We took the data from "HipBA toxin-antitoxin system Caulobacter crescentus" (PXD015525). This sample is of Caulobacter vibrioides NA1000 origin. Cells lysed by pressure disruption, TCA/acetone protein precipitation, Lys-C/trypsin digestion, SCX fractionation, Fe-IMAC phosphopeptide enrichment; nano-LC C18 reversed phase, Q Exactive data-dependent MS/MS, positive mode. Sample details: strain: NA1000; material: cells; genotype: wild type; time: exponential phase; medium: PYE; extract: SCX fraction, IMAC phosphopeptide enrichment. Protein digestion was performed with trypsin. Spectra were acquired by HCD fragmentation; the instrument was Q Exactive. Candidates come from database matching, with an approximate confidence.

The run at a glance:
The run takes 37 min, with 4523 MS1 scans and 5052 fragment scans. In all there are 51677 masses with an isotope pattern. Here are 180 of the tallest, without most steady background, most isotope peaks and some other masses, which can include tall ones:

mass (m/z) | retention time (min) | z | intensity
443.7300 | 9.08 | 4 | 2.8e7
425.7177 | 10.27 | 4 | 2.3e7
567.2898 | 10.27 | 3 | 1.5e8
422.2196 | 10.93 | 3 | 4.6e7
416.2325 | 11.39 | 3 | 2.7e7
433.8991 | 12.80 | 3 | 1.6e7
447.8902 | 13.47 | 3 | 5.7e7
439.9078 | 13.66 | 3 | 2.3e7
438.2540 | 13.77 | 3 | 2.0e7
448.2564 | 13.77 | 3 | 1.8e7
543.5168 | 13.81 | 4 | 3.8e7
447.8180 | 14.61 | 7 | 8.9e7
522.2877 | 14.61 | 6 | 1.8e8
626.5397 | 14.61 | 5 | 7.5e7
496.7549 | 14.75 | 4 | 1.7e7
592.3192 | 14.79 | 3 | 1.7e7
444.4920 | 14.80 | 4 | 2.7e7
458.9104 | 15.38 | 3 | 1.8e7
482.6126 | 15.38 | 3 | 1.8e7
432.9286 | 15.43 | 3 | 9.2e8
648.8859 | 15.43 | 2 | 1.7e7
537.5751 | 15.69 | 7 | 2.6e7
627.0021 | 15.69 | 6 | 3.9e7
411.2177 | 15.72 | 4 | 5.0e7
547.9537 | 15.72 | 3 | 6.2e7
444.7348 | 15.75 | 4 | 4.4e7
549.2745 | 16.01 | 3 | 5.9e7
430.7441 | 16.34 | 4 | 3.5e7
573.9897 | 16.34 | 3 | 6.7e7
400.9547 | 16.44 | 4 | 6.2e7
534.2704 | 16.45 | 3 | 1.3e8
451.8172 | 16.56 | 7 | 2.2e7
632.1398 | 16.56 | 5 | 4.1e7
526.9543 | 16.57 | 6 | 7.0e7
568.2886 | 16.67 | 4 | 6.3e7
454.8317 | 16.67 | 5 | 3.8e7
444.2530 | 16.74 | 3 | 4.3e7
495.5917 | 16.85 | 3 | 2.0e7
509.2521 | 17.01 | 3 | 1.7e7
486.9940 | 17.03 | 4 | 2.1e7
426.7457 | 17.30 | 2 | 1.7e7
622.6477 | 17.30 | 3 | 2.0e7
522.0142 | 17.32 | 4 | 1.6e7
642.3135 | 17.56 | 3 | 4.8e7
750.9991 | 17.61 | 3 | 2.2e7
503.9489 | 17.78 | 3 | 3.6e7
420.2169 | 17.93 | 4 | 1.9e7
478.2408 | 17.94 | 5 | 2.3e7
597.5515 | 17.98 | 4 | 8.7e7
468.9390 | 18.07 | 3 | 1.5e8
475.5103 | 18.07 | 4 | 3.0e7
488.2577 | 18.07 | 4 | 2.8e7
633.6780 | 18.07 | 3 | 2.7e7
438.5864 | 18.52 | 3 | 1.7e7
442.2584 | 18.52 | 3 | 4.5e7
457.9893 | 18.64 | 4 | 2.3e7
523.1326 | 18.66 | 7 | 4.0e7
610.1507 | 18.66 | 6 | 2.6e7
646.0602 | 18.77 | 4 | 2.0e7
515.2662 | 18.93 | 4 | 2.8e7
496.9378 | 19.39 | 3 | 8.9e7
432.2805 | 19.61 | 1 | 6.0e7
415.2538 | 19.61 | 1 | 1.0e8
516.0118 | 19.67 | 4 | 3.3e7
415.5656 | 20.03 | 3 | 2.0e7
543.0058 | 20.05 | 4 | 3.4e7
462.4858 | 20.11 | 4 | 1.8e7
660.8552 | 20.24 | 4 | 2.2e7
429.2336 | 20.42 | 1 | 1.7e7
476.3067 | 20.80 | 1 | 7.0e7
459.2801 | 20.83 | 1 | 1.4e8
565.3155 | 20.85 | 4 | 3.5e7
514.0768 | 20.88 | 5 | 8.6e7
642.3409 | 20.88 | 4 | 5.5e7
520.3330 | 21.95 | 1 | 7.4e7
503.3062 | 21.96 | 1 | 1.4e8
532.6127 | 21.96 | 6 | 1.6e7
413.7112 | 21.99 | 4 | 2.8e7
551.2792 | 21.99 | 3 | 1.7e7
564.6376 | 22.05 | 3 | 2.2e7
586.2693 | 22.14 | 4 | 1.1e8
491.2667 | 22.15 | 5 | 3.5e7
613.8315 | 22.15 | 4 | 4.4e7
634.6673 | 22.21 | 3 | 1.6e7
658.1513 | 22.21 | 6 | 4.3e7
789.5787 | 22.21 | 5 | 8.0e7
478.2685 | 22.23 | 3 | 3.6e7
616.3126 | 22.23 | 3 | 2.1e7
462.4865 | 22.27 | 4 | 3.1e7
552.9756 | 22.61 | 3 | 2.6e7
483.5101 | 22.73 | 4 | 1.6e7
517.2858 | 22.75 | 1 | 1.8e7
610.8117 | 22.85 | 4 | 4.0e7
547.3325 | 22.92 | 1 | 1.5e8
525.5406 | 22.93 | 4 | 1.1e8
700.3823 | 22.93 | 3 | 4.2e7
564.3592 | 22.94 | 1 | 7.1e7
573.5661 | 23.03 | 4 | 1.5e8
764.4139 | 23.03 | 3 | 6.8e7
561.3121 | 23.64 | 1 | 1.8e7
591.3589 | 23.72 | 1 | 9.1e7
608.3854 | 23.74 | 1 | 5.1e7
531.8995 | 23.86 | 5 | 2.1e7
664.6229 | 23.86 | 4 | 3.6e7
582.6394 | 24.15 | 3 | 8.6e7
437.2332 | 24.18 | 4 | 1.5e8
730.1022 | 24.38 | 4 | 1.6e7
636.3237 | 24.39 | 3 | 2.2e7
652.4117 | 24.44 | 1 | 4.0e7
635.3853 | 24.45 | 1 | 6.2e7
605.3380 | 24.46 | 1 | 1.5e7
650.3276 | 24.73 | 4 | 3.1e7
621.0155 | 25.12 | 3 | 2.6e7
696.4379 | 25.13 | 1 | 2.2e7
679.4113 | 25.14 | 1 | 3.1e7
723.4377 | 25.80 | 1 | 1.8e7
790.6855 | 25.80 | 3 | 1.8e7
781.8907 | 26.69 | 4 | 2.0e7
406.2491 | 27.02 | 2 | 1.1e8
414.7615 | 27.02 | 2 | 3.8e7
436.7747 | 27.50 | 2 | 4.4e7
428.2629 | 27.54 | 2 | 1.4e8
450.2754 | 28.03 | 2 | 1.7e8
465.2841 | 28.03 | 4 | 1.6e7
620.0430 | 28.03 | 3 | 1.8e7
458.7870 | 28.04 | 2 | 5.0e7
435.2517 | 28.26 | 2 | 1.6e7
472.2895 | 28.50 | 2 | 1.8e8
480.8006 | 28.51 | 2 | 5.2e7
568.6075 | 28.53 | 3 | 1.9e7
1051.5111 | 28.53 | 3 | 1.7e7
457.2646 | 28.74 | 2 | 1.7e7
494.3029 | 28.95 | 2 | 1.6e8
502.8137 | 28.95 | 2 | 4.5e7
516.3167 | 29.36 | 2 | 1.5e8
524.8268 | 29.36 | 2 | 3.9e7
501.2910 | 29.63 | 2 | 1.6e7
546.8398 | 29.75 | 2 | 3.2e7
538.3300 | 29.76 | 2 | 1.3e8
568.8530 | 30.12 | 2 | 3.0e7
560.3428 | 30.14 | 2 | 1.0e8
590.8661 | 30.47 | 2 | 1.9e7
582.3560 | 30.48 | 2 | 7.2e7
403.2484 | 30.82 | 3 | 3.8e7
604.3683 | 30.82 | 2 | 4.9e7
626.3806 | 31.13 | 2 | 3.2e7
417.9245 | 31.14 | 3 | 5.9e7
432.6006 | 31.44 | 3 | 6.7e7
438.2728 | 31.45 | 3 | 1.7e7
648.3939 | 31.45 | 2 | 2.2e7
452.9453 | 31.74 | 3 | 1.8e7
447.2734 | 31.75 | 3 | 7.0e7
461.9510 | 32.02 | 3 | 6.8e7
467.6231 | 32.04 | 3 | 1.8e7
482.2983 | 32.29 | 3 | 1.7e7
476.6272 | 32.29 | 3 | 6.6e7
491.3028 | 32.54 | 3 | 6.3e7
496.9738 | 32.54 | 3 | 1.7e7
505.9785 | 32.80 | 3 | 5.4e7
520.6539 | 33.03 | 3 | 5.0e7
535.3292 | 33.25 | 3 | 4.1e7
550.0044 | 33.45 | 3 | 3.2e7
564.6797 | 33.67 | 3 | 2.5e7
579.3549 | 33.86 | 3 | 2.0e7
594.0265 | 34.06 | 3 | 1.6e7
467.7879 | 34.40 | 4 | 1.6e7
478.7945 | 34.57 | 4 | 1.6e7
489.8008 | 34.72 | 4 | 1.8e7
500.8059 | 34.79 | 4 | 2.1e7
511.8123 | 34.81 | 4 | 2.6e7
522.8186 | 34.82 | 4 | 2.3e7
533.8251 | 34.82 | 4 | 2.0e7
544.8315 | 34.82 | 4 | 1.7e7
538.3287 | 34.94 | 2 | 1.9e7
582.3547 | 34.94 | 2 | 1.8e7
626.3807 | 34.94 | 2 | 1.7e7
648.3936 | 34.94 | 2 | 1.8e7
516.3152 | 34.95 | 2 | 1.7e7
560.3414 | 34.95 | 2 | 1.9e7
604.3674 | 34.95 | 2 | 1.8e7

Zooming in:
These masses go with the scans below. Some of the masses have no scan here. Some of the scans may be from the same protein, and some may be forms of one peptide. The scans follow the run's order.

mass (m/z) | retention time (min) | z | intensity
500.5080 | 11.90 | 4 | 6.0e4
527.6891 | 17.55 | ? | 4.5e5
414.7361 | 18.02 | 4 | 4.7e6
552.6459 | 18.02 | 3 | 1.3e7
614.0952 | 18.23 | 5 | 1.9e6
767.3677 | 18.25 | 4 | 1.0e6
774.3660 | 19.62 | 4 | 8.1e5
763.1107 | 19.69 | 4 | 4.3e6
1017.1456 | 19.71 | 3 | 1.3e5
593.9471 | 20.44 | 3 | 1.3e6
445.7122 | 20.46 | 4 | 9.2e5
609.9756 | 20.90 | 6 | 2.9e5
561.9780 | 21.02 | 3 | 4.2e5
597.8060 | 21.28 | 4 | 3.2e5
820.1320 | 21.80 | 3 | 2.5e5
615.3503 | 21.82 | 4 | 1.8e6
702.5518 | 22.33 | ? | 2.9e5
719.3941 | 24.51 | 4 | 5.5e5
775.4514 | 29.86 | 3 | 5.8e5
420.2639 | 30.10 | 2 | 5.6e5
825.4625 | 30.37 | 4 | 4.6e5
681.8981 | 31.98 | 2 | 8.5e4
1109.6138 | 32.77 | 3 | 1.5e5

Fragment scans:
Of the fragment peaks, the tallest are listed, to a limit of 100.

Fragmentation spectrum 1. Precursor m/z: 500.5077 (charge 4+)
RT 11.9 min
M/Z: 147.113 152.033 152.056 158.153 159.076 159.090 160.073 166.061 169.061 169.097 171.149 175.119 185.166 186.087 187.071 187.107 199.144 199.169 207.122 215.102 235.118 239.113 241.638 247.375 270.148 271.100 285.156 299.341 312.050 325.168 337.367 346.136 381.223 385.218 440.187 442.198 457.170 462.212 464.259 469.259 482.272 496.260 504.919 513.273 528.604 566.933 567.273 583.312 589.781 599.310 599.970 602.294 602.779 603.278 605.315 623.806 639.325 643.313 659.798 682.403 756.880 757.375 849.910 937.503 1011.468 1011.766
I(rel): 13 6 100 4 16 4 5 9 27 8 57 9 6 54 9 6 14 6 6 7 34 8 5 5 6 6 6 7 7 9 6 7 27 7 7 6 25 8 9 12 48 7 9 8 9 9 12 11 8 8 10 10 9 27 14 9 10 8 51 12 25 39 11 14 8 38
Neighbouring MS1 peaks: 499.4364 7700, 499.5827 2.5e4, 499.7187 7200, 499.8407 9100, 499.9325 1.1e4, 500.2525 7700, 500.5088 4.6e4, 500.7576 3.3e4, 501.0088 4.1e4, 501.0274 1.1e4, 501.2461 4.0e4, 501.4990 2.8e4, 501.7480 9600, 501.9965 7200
Fragment annotation: nothing assigned
Plausible peptides: not identified

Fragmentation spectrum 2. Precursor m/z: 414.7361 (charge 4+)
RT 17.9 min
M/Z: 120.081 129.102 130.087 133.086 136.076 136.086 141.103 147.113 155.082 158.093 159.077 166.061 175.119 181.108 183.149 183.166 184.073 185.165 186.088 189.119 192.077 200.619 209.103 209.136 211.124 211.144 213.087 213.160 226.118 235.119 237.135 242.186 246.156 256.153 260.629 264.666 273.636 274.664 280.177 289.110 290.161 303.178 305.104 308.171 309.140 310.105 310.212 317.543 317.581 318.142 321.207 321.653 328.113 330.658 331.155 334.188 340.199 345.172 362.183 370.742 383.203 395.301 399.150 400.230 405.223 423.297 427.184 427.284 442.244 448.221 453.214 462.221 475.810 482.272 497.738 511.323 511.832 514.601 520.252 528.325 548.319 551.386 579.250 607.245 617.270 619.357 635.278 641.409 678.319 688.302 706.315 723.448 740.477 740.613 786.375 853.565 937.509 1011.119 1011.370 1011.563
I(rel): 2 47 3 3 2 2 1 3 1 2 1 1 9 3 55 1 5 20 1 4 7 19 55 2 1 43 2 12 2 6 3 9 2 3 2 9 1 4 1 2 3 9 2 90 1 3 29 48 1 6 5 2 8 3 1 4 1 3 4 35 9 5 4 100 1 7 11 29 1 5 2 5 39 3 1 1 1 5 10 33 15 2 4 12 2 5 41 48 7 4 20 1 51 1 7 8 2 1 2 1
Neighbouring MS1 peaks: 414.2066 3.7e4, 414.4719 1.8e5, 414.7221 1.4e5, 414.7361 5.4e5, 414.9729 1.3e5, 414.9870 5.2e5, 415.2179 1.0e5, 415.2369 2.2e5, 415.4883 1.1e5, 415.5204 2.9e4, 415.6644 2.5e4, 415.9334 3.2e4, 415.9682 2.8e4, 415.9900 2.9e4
Fragment annotation: 175.12 y1 | 246.16 y2 | 303.18 y3 | 400.23 y4 | 200.62 y4^2+ | 528.33 y5 | 264.67 y5^2+ | 641.41 y6 | 321.21 y6^2+ | 740.48 y7 | 370.74 y7^2+ | 853.57 y8 | 427.28 y8^2+ | 475.81 y9^2+ | 317.54 y9^3+ | 209.10 b2 | 308.17 b3 | 405.22 b4 | 520.25 b5 | 260.63 b5^2+ | 635.28 b6 | 318.14 b6^2+ | 706.32 b7 | 158.09 y1-17 | 383.20 y4-17 | 256.15 y5-17^2+ | 723.45 y7-17 | 290.16 b3-18 | 617.27 b6-18 | 309.14 b6-18^2+ | 688.30 b7-18 | 181.11 a2 | 280.18 a3 | 678.32 a7 | 155.08 PG internal | 183.15 PI-28 internal | 185.17 IV-28 internal | 211.14 PI internal | 213.09 PD internal | 213.16 IV internal | 226.12 PGA internal | 237.14 HV internal | 242.19 LK internal | 310.21 PIV internal | 328.11 PDD internal | 334.19 HVP internal | 399.15 PDDA internal | 423.30 PIVL internal | 427.18 VPDD internal
Plausible peptides:
- AHVPDDAPIVLKPGAR: 99%

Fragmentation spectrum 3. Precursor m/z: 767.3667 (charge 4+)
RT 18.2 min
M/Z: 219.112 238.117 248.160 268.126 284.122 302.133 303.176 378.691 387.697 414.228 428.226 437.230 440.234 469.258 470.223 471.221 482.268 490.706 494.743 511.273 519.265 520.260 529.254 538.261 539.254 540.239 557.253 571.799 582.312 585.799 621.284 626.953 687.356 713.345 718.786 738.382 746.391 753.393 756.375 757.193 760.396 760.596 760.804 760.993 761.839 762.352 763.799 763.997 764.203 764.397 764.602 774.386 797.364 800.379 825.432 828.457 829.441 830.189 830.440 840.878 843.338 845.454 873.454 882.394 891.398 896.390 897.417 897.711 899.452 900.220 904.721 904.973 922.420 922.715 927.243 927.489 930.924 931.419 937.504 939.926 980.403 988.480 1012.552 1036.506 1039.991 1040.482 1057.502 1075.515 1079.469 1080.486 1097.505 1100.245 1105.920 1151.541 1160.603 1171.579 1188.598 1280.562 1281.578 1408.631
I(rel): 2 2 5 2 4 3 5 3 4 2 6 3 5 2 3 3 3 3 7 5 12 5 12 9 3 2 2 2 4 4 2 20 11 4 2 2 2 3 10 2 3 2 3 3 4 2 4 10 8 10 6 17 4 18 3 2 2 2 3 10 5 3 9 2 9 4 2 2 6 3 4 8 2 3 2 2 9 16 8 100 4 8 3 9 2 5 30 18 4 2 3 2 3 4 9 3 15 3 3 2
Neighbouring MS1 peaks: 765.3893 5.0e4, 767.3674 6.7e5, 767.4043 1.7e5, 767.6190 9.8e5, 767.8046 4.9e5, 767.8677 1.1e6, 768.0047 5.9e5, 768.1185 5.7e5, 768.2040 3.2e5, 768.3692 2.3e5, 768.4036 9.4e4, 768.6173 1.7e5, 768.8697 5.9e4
Fragment annotation: 303.18 y3 | 440.23 y4 | 511.27 y5 | 582.31 y6 | 713.35 y7 | 800.38 y8 | 899.45 y9 | 1036.51 y10 | 1151.54 y11 | 1280.56 y12 | 1408.63 y13 | 761.84 y14^2+ | 797.36 y15^2+ | 840.88 y16^2+ | 891.40 y17^2+ | 939.93 y18^2+ | 626.95 y18^3+ | 1039.99 y20^2+ | 1097.51 y21^2+ | 519.27 b4 | 687.36 b6 | 774.39 b7 | 387.70 b7^2+ | 873.45 b8 | 437.23 b8^2+ | 988.48 b9 | 494.74 b9^2+ | 1075.52 b10 | 538.26 b10^2+ | 1188.60 b11 | 882.39 y17-18^2+ | 930.92 y18-18^2+ | 931.42 y18-17^2+ | 378.69 b7-18^2+ | 428.23 b8-18^2+ | 1057.50 b10-18 | 529.25 b10-18^2+ | 1171.58 b11-17 | 585.80 b11-18^2+ | 746.39 a7 | 845.45 a8 | 1160.60 a11 | 284.12 SVD-18 internal | 302.13 SVD internal | 470.22 PASVD internal | 471.22 PTSAN internal | 557.25 PASVDS internal
Plausible peptides:
- QRAYPASVDSIPTSANQEDHVSMAAHGAR: 90%
- RQAYPASVDSIPTSANQEDHVSMAAHGAR: 10%

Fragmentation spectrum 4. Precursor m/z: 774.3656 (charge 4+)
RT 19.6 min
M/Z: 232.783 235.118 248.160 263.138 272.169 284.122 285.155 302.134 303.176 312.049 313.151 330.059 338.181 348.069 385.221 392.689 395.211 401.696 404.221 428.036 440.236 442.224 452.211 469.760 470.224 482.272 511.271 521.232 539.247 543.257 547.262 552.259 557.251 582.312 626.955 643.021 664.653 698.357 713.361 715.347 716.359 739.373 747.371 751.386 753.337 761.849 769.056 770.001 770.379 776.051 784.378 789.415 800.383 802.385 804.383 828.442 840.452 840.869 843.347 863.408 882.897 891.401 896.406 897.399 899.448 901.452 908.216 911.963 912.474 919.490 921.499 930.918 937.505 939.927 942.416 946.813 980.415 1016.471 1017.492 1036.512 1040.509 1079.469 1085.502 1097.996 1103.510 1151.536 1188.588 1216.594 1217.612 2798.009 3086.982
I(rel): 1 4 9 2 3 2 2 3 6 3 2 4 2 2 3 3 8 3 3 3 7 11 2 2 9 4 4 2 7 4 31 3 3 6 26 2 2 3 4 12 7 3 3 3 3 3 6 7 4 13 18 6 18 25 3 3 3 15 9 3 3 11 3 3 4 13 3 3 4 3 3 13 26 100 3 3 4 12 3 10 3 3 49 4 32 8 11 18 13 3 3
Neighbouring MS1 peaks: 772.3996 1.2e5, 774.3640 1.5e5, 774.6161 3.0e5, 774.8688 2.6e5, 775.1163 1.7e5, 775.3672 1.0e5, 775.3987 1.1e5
Against scan 3, the neutral mass is about 28.00 Da heavier. The peaks in common include that scan's y9, y10, y11, y14^2+, y16^2+, y17^2+, y18^2+ and y18^3+. Moved by the same mass, divided by the ion's charge: scan 3's b4 to 547.26, b6 to 715.35, b7 to 802.39, b7^2+ to 401.70, b8 to 901.45.
Fragment annotation: 303.18 y3 | 440.24 y4 | 511.27 y5 | 582.31 y6 | 713.36 y7 | 800.38 y8 | 899.45 y9 | 1036.51 y10 | 1151.54 y11 | 470.22 y13^3+ | 761.85 y14^2+ | 840.87 y16^2+ | 891.40 y17^2+ | 939.93 y18^2+ | 626.96 y18^3+ | 664.65 y19^3+ | 547.26 b4 | 715.35 b6 | 802.39 b7 | 401.70 b7^2+ | 901.45 b8 | 1016.47 b9 | 1103.51 b10 | 552.26 b10^2+ | 1216.59 b11 | 753.34 y14-17^2+ | 882.90 y17-17^2+ | 930.92 y18-18^2+ | 784.38 b7-18 | 392.69 b7-18^2+ | 442.22 b8-18^2+ | 1085.50 b10-18 | 543.26 b10-18^2+ | 284.12 SVD-18 internal | 302.13 SVD internal
Plausible peptides:
- (fo)-QRAYPASVDSIPTSANQEDHVSMAAHGAR: 90%

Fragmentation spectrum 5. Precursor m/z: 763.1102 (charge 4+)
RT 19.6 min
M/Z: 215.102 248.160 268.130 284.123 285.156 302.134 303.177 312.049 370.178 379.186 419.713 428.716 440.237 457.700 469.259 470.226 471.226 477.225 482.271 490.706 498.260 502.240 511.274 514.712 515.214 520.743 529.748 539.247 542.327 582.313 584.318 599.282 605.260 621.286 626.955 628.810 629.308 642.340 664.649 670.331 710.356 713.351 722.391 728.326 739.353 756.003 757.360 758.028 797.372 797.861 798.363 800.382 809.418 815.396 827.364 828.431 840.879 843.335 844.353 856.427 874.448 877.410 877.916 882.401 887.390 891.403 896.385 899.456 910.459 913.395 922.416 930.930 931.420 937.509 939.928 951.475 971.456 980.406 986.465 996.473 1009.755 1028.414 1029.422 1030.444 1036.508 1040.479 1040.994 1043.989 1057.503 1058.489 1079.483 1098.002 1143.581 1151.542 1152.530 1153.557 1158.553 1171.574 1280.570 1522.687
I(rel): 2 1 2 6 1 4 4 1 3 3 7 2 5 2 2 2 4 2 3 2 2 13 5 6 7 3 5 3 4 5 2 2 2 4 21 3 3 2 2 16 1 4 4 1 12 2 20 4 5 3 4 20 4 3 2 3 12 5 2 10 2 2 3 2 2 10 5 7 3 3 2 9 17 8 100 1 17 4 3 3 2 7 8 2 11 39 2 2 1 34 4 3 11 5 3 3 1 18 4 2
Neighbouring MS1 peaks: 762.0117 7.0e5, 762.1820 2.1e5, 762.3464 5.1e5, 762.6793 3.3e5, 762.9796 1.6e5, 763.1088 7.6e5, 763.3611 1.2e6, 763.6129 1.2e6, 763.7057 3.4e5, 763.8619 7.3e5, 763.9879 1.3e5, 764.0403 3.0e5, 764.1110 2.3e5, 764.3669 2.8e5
Relative to scan 3, this peptide measures about 17.03 Da lighter. Shared peaks include that scan's y10, y11, y12, y15^2+, y16^2+, y17^2+, y18^2+ and y18^3+. Shifted by that mass, divided by the ion's charge: that scan's b4 to 502.24, b6 to 670.33, b7 to 757.36, b7^2+ to 379.19, b8 to 856.43.
Fragment annotation: 303.18 y3 | 440.24 y4 | 511.27 y5 | 582.31 y6 | 713.35 y7 | 800.38 y8 | 899.46 y9 | 1036.51 y10 | 1151.54 y11 | 1280.57 y12 | 1522.69 y14 | 797.37 y15^2+ | 840.88 y16^2+ | 891.40 y17^2+ | 939.93 y18^2+ | 626.96 y18^3+ | 996.47 y19^2+ | 664.65 y19^3+ | 502.24 b4 | 670.33 b6 | 757.36 b7 | 379.19 b7^2+ | 856.43 b8 | 428.72 b8^2+ | 971.46 b9 | 1058.49 b10 | 529.75 b10^2+ | 1171.57 b11 | 882.40 y17-18^2+ | 930.93 y18-18^2+ | 931.42 y18-17^2+ | 739.35 b7-18 | 370.18 b7-18^2+ | 419.71 b8-18^2+ | 477.23 b9-18^2+ | 1040.48 b10-18 | 520.74 b10-18^2+ | 1153.56 b11-18 | 642.34 a6 | 828.43 a8 | 1143.58 a11 | 215.10 VD internal | 284.12 SVD-18 internal | 302.13 SVD internal | 470.23 PASVD internal | 599.28 PTSANQ internal
Plausible peptides:
- (pyro)-QRAYPASVDSIPTSANQEDHVSMAAHGAR: 99%
Likely also present: RFGHNEGDDPTM(ox)TSPLMYAK, 3+, precursor 761.68. Ions: 498.26 b4 | 722.39 y6 | 798.36 b7 | 809.42 y7 | 913.40 b8 | 1028.41 b9 | 1057.50 y9 | 1158.55 y10

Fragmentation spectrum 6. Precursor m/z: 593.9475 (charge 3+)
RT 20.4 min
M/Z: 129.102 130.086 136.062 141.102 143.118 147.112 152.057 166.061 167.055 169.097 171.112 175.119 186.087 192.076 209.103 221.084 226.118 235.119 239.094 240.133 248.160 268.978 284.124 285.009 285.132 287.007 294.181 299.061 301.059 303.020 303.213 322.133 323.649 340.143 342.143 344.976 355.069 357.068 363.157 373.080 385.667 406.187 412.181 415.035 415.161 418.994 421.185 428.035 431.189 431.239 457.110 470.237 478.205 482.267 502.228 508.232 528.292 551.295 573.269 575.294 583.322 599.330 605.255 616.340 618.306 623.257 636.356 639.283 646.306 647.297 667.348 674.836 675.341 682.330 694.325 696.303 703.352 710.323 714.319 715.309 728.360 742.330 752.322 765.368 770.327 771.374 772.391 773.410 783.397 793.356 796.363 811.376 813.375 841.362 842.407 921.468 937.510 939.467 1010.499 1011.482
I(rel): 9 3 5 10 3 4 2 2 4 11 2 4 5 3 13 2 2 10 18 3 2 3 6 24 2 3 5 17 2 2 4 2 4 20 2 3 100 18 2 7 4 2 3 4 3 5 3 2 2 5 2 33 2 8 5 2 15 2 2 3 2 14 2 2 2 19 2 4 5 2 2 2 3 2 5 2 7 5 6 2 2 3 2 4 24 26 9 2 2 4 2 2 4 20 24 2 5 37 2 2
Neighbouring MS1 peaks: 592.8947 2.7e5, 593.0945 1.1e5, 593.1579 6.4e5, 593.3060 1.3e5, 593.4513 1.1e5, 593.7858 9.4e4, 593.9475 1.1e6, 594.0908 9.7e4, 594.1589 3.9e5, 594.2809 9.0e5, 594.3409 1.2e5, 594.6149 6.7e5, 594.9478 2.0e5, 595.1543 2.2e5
Fragment annotation: 147.11 y1 | 294.18 y2 | 431.24 y3 | 528.29 y4 | 599.33 y5 | 771.37 y7 | 842.41 y8 | 939.47 y9 | 470.24 y9^2+ | 1010.50 y10 | 209.10 b2 | 340.14 b3 | 508.23 b5 | 623.26 b6 | 770.33 b7 | 385.67 b7^2+ | 841.36 b8 | 421.19 b8^2+ | 129.10 y1-18 | 130.09 y1-17 | 322.13 b3-18 | 605.26 b6-18 | 752.32 b7-18 | 412.18 b8-18^2+ | 742.33 a7 | 813.38 a8 | 226.12 PAG internal | 240.13 APA internal | 284.12 PAD internal | 415.16 MPAD internal | 431.19 PADF internal | 502.23 PADFA internal
Plausible peptides:
- AHMPADFAPAGDAPHFK: 99%

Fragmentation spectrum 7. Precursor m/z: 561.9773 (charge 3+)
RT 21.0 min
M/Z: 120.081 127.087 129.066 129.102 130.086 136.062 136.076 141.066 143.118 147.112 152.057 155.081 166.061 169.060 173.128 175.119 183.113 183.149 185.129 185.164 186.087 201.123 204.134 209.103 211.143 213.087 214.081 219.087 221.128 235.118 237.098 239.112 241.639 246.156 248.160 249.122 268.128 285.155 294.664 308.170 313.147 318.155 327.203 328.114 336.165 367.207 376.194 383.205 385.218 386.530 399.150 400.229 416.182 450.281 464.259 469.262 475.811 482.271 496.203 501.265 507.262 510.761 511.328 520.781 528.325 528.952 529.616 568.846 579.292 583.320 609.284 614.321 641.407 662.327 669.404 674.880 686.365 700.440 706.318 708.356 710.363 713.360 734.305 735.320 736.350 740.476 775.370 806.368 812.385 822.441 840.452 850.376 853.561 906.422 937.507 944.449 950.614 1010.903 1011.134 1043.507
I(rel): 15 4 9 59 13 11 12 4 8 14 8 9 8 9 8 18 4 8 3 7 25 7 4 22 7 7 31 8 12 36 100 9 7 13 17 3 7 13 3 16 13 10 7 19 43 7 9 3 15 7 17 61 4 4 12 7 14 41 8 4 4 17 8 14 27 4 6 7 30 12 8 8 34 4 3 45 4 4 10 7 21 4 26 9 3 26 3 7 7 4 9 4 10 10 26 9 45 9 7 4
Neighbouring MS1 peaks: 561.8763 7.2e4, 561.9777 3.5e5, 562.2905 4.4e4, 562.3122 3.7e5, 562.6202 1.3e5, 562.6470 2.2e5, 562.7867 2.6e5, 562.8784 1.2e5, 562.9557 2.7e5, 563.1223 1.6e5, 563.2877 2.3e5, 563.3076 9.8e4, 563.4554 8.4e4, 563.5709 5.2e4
Against scan 2, the neutral mass is about 27.99 Da heavier. The peaks in common include that scan's y1, y2, y4, y5, y6, y7, y8 and y9^2+. Shifted by that mass: that scan's b2 to 237.10, b3 to 336.17, b7 to 734.31.
Fragment annotation: 175.12 y1 | 246.16 y2 | 400.23 y4 | 528.33 y5 | 641.41 y6 | 740.48 y7 | 853.56 y8 | 950.61 y9 | 475.81 y9^2+ | 511.33 y10^2+ | 568.85 y11^2+ | 674.88 y13^2+ | 237.10 b2 | 336.17 b3 | 734.31 b7 | 416.18 b8^2+ | 944.45 b9 | 1043.51 b10 | 383.21 y4-17 | 219.09 b2-18 | 318.16 b3-18 | 209.10 a2 | 308.17 a3 | 706.32 a7 | 328.11 PDD internal | 399.15 PDDA internal | 496.20 PDDAP internal | 609.28 PDDAPI internal
Plausible peptides:
- (fo)-AHVPDDAPIVLKPGAR: 80%

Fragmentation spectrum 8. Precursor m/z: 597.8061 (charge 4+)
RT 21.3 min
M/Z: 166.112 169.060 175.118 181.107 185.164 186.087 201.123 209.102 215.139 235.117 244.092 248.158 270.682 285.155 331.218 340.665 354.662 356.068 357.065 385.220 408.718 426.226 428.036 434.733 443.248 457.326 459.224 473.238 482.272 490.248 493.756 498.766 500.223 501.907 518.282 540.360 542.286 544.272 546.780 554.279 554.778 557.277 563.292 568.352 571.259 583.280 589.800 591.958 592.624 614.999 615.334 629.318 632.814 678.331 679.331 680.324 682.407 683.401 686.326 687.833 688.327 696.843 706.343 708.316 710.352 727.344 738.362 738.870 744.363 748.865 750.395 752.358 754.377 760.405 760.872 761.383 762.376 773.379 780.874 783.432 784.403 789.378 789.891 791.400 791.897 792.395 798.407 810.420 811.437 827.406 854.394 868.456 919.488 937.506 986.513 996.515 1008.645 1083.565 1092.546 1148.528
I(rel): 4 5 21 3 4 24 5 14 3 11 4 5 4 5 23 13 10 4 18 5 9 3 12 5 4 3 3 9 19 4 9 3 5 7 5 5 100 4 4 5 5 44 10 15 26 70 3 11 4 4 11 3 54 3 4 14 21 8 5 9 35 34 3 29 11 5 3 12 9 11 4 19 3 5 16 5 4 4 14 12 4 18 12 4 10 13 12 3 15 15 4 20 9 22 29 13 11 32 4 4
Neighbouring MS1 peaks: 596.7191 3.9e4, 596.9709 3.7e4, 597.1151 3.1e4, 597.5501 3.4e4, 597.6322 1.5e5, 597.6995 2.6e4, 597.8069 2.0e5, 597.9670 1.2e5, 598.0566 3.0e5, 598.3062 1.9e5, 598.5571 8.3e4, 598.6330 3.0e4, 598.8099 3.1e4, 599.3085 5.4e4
Fragment annotation: 175.12 y1 | 331.22 y2 | 166.11 y2^2+ | 235.12 y5^3+ | 408.72 y6^2+ | 473.24 y7^2+ | 583.28 y9^2+ | 632.81 y10^2+ | 696.84 y11^2+ | 760.87 y12^2+ | 789.38 y13^2+ | 568.35 b6 | 811.44 b8 | 868.46 b9 | 434.73 b9^2+ | 996.52 b10 | 498.77 b10^2+ | 557.28 y4-17 | 1148.53 y9-17 | 687.83 y11-18^2+ | 688.33 y11-17^2+ | 752.36 y12-17^2+ | 780.87 y13-17^2+ | 490.25 b10-17^2+ | 554.28 b11-17^2+ | 540.36 a6 | 186.09 GQ internal | 244.09 NE internal | 285.16 GLN internal | 554.78 b11-17^2+ isotope
Plausible peptides:
- AGLRGLNEGQQVGYELEQDRR: 99%
Likely also present: HATNFHPPELETLER, 3+, precursor 597.64. Ions: 209.10 b2 | 571.26 b5 | 708.32 b6 | 986.51 y8 | 1083.57 y9

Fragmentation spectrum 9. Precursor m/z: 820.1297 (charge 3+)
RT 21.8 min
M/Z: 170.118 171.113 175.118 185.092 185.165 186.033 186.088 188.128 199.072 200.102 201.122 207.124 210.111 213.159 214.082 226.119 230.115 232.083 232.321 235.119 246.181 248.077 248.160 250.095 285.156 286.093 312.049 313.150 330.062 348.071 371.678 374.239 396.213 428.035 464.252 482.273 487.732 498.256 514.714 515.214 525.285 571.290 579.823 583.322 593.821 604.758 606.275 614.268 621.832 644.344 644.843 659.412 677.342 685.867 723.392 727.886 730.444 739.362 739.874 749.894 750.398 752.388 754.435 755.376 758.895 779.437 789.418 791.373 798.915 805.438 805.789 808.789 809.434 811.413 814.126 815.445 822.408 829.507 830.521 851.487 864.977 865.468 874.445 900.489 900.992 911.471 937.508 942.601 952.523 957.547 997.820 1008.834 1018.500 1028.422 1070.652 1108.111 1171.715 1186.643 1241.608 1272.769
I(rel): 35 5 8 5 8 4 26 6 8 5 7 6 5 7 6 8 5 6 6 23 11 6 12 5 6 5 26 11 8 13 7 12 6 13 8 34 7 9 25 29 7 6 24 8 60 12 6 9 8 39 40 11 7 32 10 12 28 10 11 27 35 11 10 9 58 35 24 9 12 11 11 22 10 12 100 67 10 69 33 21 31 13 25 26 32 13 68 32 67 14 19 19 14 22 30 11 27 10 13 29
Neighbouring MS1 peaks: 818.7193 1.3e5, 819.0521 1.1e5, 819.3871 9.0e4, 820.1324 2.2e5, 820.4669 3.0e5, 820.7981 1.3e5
Fragment annotation: 246.18 y2 | 374.24 y4 | 659.41 y7 | 730.44 y8 | 829.51 y9 | 942.60 y10 | 1070.65 y11 | 1171.72 y12 | 1272.77 y13 | 213.16 b2 | 851.49 b9 | 952.52 b10 | 525.29 b11^2+ | 1186.64 b12 | 593.82 b12^2+ | 644.34 b13^2+ | 758.90 b15^2+ | 815.45 b16^2+ | 864.98 b17^2+ | 900.49 b18^2+ | 685.87 b14-18^2+ | 749.89 b15-18^2+ | 750.40 b15-17^2+ | 185.17 a2 | 814.13 precursor-18^3+ | 171.11 IG internal | 200.10 AGA internal | 207.12 PH-28 internal | 226.12 PAG internal | 230.12 TQ internal | 235.12 PH internal | 644.84 b13^2+ isotope | 900.99 b18^2+ isotope
Plausible peptides:
- VIGERPAGATPHTTQIVALTAGAVK: 99%

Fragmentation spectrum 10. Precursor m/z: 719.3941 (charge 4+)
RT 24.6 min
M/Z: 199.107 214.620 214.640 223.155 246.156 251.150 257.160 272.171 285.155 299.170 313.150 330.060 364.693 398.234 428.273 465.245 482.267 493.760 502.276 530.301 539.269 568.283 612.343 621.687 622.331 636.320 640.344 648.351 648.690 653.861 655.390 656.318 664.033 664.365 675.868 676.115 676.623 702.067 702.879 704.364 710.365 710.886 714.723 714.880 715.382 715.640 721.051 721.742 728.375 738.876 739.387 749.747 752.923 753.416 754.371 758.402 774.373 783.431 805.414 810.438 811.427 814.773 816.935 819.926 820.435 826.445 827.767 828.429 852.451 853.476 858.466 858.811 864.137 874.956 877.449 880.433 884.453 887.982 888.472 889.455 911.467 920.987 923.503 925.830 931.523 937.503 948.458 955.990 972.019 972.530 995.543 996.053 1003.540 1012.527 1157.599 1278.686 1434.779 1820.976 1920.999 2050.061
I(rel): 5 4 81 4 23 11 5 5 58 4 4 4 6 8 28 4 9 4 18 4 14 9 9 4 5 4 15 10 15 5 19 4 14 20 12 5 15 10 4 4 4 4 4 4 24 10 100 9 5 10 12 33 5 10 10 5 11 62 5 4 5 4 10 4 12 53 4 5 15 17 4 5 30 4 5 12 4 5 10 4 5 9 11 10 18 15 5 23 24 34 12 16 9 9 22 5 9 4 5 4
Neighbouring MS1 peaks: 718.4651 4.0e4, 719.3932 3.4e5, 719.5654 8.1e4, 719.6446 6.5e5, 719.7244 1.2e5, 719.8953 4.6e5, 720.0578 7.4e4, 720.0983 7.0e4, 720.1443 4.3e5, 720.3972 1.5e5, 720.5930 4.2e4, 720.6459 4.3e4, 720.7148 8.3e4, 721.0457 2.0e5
Fragment annotation: 428.27 y3 | 214.64 y3^2+ | 728.38 y7 | 364.69 y7^2+ | 853.48 y16^2+ | 931.52 y18^2+ | 995.54 y19^2+ | 664.03 y19^3+ | 749.75 y22^3+ | 783.43 y23^3+ | 826.45 y24^3+ | 864.14 y25^3+ | 648.35 y25^4+ | 925.83 y27^3+ | 285.16 b3 | 398.23 b4 | 710.37 y7-18 | 754.37 b8-18 | 257.16 a3 | 299.17 GQL internal | 664.37 y19^3+ isotope | 996.05 y19^2+ isotope
Plausible peptides:
- VGQLETSGLQGVIVRPGNVLEGGADPRR: 90%

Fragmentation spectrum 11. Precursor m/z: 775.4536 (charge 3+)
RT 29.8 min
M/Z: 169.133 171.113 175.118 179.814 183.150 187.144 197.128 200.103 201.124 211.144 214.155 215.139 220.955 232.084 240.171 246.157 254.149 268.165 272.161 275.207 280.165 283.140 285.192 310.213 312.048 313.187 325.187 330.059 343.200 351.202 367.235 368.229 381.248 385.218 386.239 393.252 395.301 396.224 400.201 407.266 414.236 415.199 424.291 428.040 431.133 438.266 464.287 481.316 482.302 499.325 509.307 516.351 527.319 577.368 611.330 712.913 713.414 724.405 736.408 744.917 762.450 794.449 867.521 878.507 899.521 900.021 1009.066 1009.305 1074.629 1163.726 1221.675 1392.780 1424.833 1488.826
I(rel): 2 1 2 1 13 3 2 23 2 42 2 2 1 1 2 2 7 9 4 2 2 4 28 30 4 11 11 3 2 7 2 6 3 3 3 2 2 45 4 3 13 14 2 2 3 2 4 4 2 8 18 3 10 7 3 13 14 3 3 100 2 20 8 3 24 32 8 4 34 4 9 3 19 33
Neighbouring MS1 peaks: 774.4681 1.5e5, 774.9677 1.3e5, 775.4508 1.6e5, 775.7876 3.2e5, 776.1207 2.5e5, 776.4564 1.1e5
Fragment annotation: 275.21 y2 | 516.35 y5 | 878.51 y8 | 1074.63 y10 | 1221.68 y11 | 611.33 y11^2+ | 1488.83 y14 | 744.92 y14^2+ | 794.45 y15^2+ | 899.52 y17^2+ | 200.10 b3 | 313.19 b4 | 414.24 b5 | 527.32 b6 | 499.33 y5-17 | 1424.83 y14-64 | 712.91 y14-64^2+ | 736.41 y14-17^2+ | 762.45 y15-64^2+ | 867.52 y17-64^2+ | 396.22 b5-18 | 509.31 b6-18 | 285.19 a4 | 386.24 a5 | 169.13 VP-28 internal | 171.11 GI internal | 183.15 IP-28 internal | 187.14 IT-28 internal | 197.13 VP internal | 201.12 VT internal | 211.14 IP internal | 215.14 IT internal | 254.15 VPG internal | 268.17 PGI internal | 272.16 GIT internal | 310.21 PIV internal | 343.20 AGIT internal | 367.24 IVPG internal | 407.27 PIVP internal | 415.20 PGIM(ox) internal | 464.29 PIVPG internal | 577.37 PIVPGI internal | 713.41 y14-64^2+ isotope | 900.02 y17^2+ isotope
Plausible peptides:
- AAGITIPIVPGIM(ox)PVTNFAGLKK: 99%

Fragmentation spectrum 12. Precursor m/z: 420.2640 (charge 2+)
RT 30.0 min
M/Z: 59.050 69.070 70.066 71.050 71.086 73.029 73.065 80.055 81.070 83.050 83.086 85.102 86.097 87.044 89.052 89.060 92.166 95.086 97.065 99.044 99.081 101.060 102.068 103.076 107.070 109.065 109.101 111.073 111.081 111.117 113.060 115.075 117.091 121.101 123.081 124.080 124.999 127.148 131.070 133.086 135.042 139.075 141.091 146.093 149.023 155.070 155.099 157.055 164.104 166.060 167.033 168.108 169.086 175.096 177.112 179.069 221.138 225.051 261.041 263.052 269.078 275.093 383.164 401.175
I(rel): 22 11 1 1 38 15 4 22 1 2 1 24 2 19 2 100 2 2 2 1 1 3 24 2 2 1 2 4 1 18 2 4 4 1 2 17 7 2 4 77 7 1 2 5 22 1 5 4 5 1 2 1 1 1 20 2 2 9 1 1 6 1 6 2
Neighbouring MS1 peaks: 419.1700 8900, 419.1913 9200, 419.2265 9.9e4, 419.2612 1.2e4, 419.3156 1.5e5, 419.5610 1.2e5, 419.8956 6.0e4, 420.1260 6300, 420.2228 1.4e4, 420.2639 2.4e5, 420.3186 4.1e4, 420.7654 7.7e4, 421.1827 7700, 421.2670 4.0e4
Fragment annotation: nothing assigned
Plausible peptides: no peptide assigned

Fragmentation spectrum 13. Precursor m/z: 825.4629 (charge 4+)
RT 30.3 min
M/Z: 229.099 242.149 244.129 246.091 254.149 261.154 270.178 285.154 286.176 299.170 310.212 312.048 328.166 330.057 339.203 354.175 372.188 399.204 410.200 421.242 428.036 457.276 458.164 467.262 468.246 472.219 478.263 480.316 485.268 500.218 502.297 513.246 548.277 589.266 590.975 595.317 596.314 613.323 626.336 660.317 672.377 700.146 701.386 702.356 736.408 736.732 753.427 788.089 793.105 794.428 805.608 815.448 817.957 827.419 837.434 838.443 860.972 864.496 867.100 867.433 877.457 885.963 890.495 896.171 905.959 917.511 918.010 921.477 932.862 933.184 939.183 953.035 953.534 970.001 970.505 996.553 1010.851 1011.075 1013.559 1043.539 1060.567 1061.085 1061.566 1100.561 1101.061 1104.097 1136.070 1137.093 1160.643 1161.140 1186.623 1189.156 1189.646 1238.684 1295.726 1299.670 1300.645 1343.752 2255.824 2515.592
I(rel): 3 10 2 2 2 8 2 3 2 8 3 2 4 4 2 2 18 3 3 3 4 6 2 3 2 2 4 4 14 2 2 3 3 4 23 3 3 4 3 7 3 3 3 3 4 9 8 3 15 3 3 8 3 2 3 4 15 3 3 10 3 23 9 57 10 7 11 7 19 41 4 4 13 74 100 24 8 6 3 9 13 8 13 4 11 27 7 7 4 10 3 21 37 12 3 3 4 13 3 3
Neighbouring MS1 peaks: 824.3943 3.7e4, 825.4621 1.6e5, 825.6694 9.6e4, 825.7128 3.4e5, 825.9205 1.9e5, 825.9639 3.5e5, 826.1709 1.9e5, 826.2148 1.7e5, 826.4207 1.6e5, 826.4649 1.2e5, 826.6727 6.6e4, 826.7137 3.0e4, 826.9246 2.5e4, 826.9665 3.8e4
Fragment annotation: 701.39 y7 | 753.43 y14^2+ | 860.97 y16^2+ | 917.51 y17^2+ | 953.04 y18^2+ | 996.55 y19^2+ | 1060.57 y20^2+ | 1104.10 y21^2+ | 736.41 y21^3+ | 1160.64 y22^2+ | 1189.16 y23^2+ | 793.11 y23^3+ | 1238.68 y24^2+ | 1343.75 y26^2+ | 896.17 y26^3+ | 244.13 b3 | 372.19 b4 | 485.27 b5 | 613.32 b6 | 354.18 b4-18 | 467.26 b5-18 | 468.25 b5-17 | 595.32 b6-18 | 596.31 b6-17 | 1013.56 b20-18^2+ | 457.28 a5 | 242.15 VAA internal | 270.18 LVG internal | 285.15 VGQ internal | 299.17 GQI internal | 310.21 PLV internal | 339.20 IQP internal | 480.32 PLVGL internal | 918.01 y17^2+ isotope | 1161.14 y22^2+ isotope
Plausible peptides:
- SVGQIQPLVGLSQSALSQHLAVLRDEGVVAAR: 90%

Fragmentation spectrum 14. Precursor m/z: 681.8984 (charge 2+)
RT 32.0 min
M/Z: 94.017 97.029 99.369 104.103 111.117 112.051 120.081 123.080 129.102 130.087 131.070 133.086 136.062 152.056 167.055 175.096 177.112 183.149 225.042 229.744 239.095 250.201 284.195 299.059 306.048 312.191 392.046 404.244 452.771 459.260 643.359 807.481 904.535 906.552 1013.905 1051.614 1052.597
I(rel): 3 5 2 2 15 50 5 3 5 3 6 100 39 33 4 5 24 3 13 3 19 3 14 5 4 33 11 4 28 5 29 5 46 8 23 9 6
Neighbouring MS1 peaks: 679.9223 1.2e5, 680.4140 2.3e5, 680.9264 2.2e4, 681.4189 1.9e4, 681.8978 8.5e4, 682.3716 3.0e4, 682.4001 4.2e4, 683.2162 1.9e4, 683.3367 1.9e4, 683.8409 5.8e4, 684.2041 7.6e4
Fragment annotation: 807.48 y7 | 404.24 y7^2+ | 904.54 y8 | 452.77 y8^2+ | 312.19 b3 | 459.26 b4 | 1051.61 b10 | 284.20 a3 | 120.08 imm F
Plausible peptides:
- (fo)-VAIFPPATLLHR: 35%

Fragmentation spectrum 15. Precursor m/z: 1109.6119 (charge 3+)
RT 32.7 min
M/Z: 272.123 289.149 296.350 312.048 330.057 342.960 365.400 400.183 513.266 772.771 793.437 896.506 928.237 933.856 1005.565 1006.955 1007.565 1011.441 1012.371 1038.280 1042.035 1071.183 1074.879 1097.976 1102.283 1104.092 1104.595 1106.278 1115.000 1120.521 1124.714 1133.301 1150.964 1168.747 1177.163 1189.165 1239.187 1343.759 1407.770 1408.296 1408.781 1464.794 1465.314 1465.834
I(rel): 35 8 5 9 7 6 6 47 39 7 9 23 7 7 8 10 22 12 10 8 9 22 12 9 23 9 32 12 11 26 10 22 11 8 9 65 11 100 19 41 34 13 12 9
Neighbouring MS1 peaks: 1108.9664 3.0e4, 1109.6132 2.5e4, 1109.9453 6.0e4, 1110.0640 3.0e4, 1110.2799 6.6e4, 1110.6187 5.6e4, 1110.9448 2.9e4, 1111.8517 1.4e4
Fragment annotation: 1104.09 y21^2+ | 1189.17 y23^2+ | 1343.76 y26^2+ | 1407.77 y27^2+ | 272.12 b3 | 400.18 b4 | 513.27 b5 | 1007.57 b10
Plausible peptides:
- (fo)-SVGQIQPLVGLSQSALSQHLAVLRDEGVVAAR: 40%

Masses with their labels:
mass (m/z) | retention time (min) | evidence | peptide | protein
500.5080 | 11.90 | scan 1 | not assigned | -
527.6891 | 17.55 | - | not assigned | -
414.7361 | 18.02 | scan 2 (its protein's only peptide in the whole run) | AHVPDDAPIVLKPGAR | dut (rests on one peptide)
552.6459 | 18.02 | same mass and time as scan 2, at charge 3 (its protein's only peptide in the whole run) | AHVPDDAPIVLKPGAR | dut (rests on one peptide)
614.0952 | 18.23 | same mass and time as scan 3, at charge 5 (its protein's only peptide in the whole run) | QRAYPASVDSIPTSANQEDHVSMAAHGAR | hutH (rests on one peptide)
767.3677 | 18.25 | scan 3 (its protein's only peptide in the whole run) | QRAYPASVDSIPTSANQEDHVSMAAHGAR | hutH (rests on one peptide)
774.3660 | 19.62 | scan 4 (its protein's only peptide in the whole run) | (fo)-QRAYPASVDSIPTSANQEDHVSMAAHGAR | hutH (rests on one peptide)
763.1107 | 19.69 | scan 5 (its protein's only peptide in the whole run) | (pyro)-QRAYPASVDSIPTSANQEDHVSMAAHGAR | hutH (rests on one peptide)
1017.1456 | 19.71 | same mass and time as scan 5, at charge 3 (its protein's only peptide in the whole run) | (pyro)-QRAYPASVDSIPTSANQEDHVSMAAHGAR | hutH (rests on one peptide)
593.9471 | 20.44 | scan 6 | AHMPADFAPAGDAPHFK | 3-methylmercaptopropionyl-CoA ligase (A0A0H3C895)
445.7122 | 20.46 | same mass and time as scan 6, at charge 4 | AHMPADFAPAGDAPHFK | 3-methylmercaptopropionyl-CoA ligase (A0A0H3C895)
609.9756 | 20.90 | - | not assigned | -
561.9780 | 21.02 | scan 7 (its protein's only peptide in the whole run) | (fo)-AHVPDDAPIVLKPGAR (uncertain) | dut, if the peptide is right (rests on one peptide)
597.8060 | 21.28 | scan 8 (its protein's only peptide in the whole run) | AGLRGLNEGQQVGYELEQDRR | cspC (rests on one peptide)
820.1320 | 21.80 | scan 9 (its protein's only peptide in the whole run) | VIGERPAGATPHTTQIVALTAGAVK | Aminoacyl-histidine dipeptidase (A0A0H3CE08) (rests on one peptide)
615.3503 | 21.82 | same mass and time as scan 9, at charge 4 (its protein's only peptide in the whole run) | VIGERPAGATPHTTQIVALTAGAVK | Aminoacyl-histidine dipeptidase (A0A0H3CE08) (rests on one peptide)
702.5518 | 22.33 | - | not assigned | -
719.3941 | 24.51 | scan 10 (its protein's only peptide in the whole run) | VGQLETSGLQGVIVRPGNVLEGGADPRR | Glutathione hydrolase proenzyme (A0A0H3C5S0) (rests on one peptide)
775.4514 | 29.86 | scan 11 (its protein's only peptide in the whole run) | AAGITIPIVPGIM(ox)PVTNFAGLKK | Methylenetetrahydrofolate reductase (A0A0H3C9A8) (rests on one peptide)
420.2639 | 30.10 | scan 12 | not assigned | -
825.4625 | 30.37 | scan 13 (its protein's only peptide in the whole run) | SVGQIQPLVGLSQSALSQHLAVLRDEGVVAAR | ArsR-family transcriptional regulator (A0A0H3CDJ3) (rests on one peptide)
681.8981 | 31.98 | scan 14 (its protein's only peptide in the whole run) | (fo)-VAIFPPATLLHR (only a guess) | tpiA, if the peptide is right (rests on one peptide)
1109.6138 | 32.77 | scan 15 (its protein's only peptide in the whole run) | (fo)-SVGQIQPLVGLSQSALSQHLAVLRDEGVVAAR (only a guess) | ArsR-family transcriptional regulator (A0A0H3CDJ3), if the peptide is right (rests on one peptide)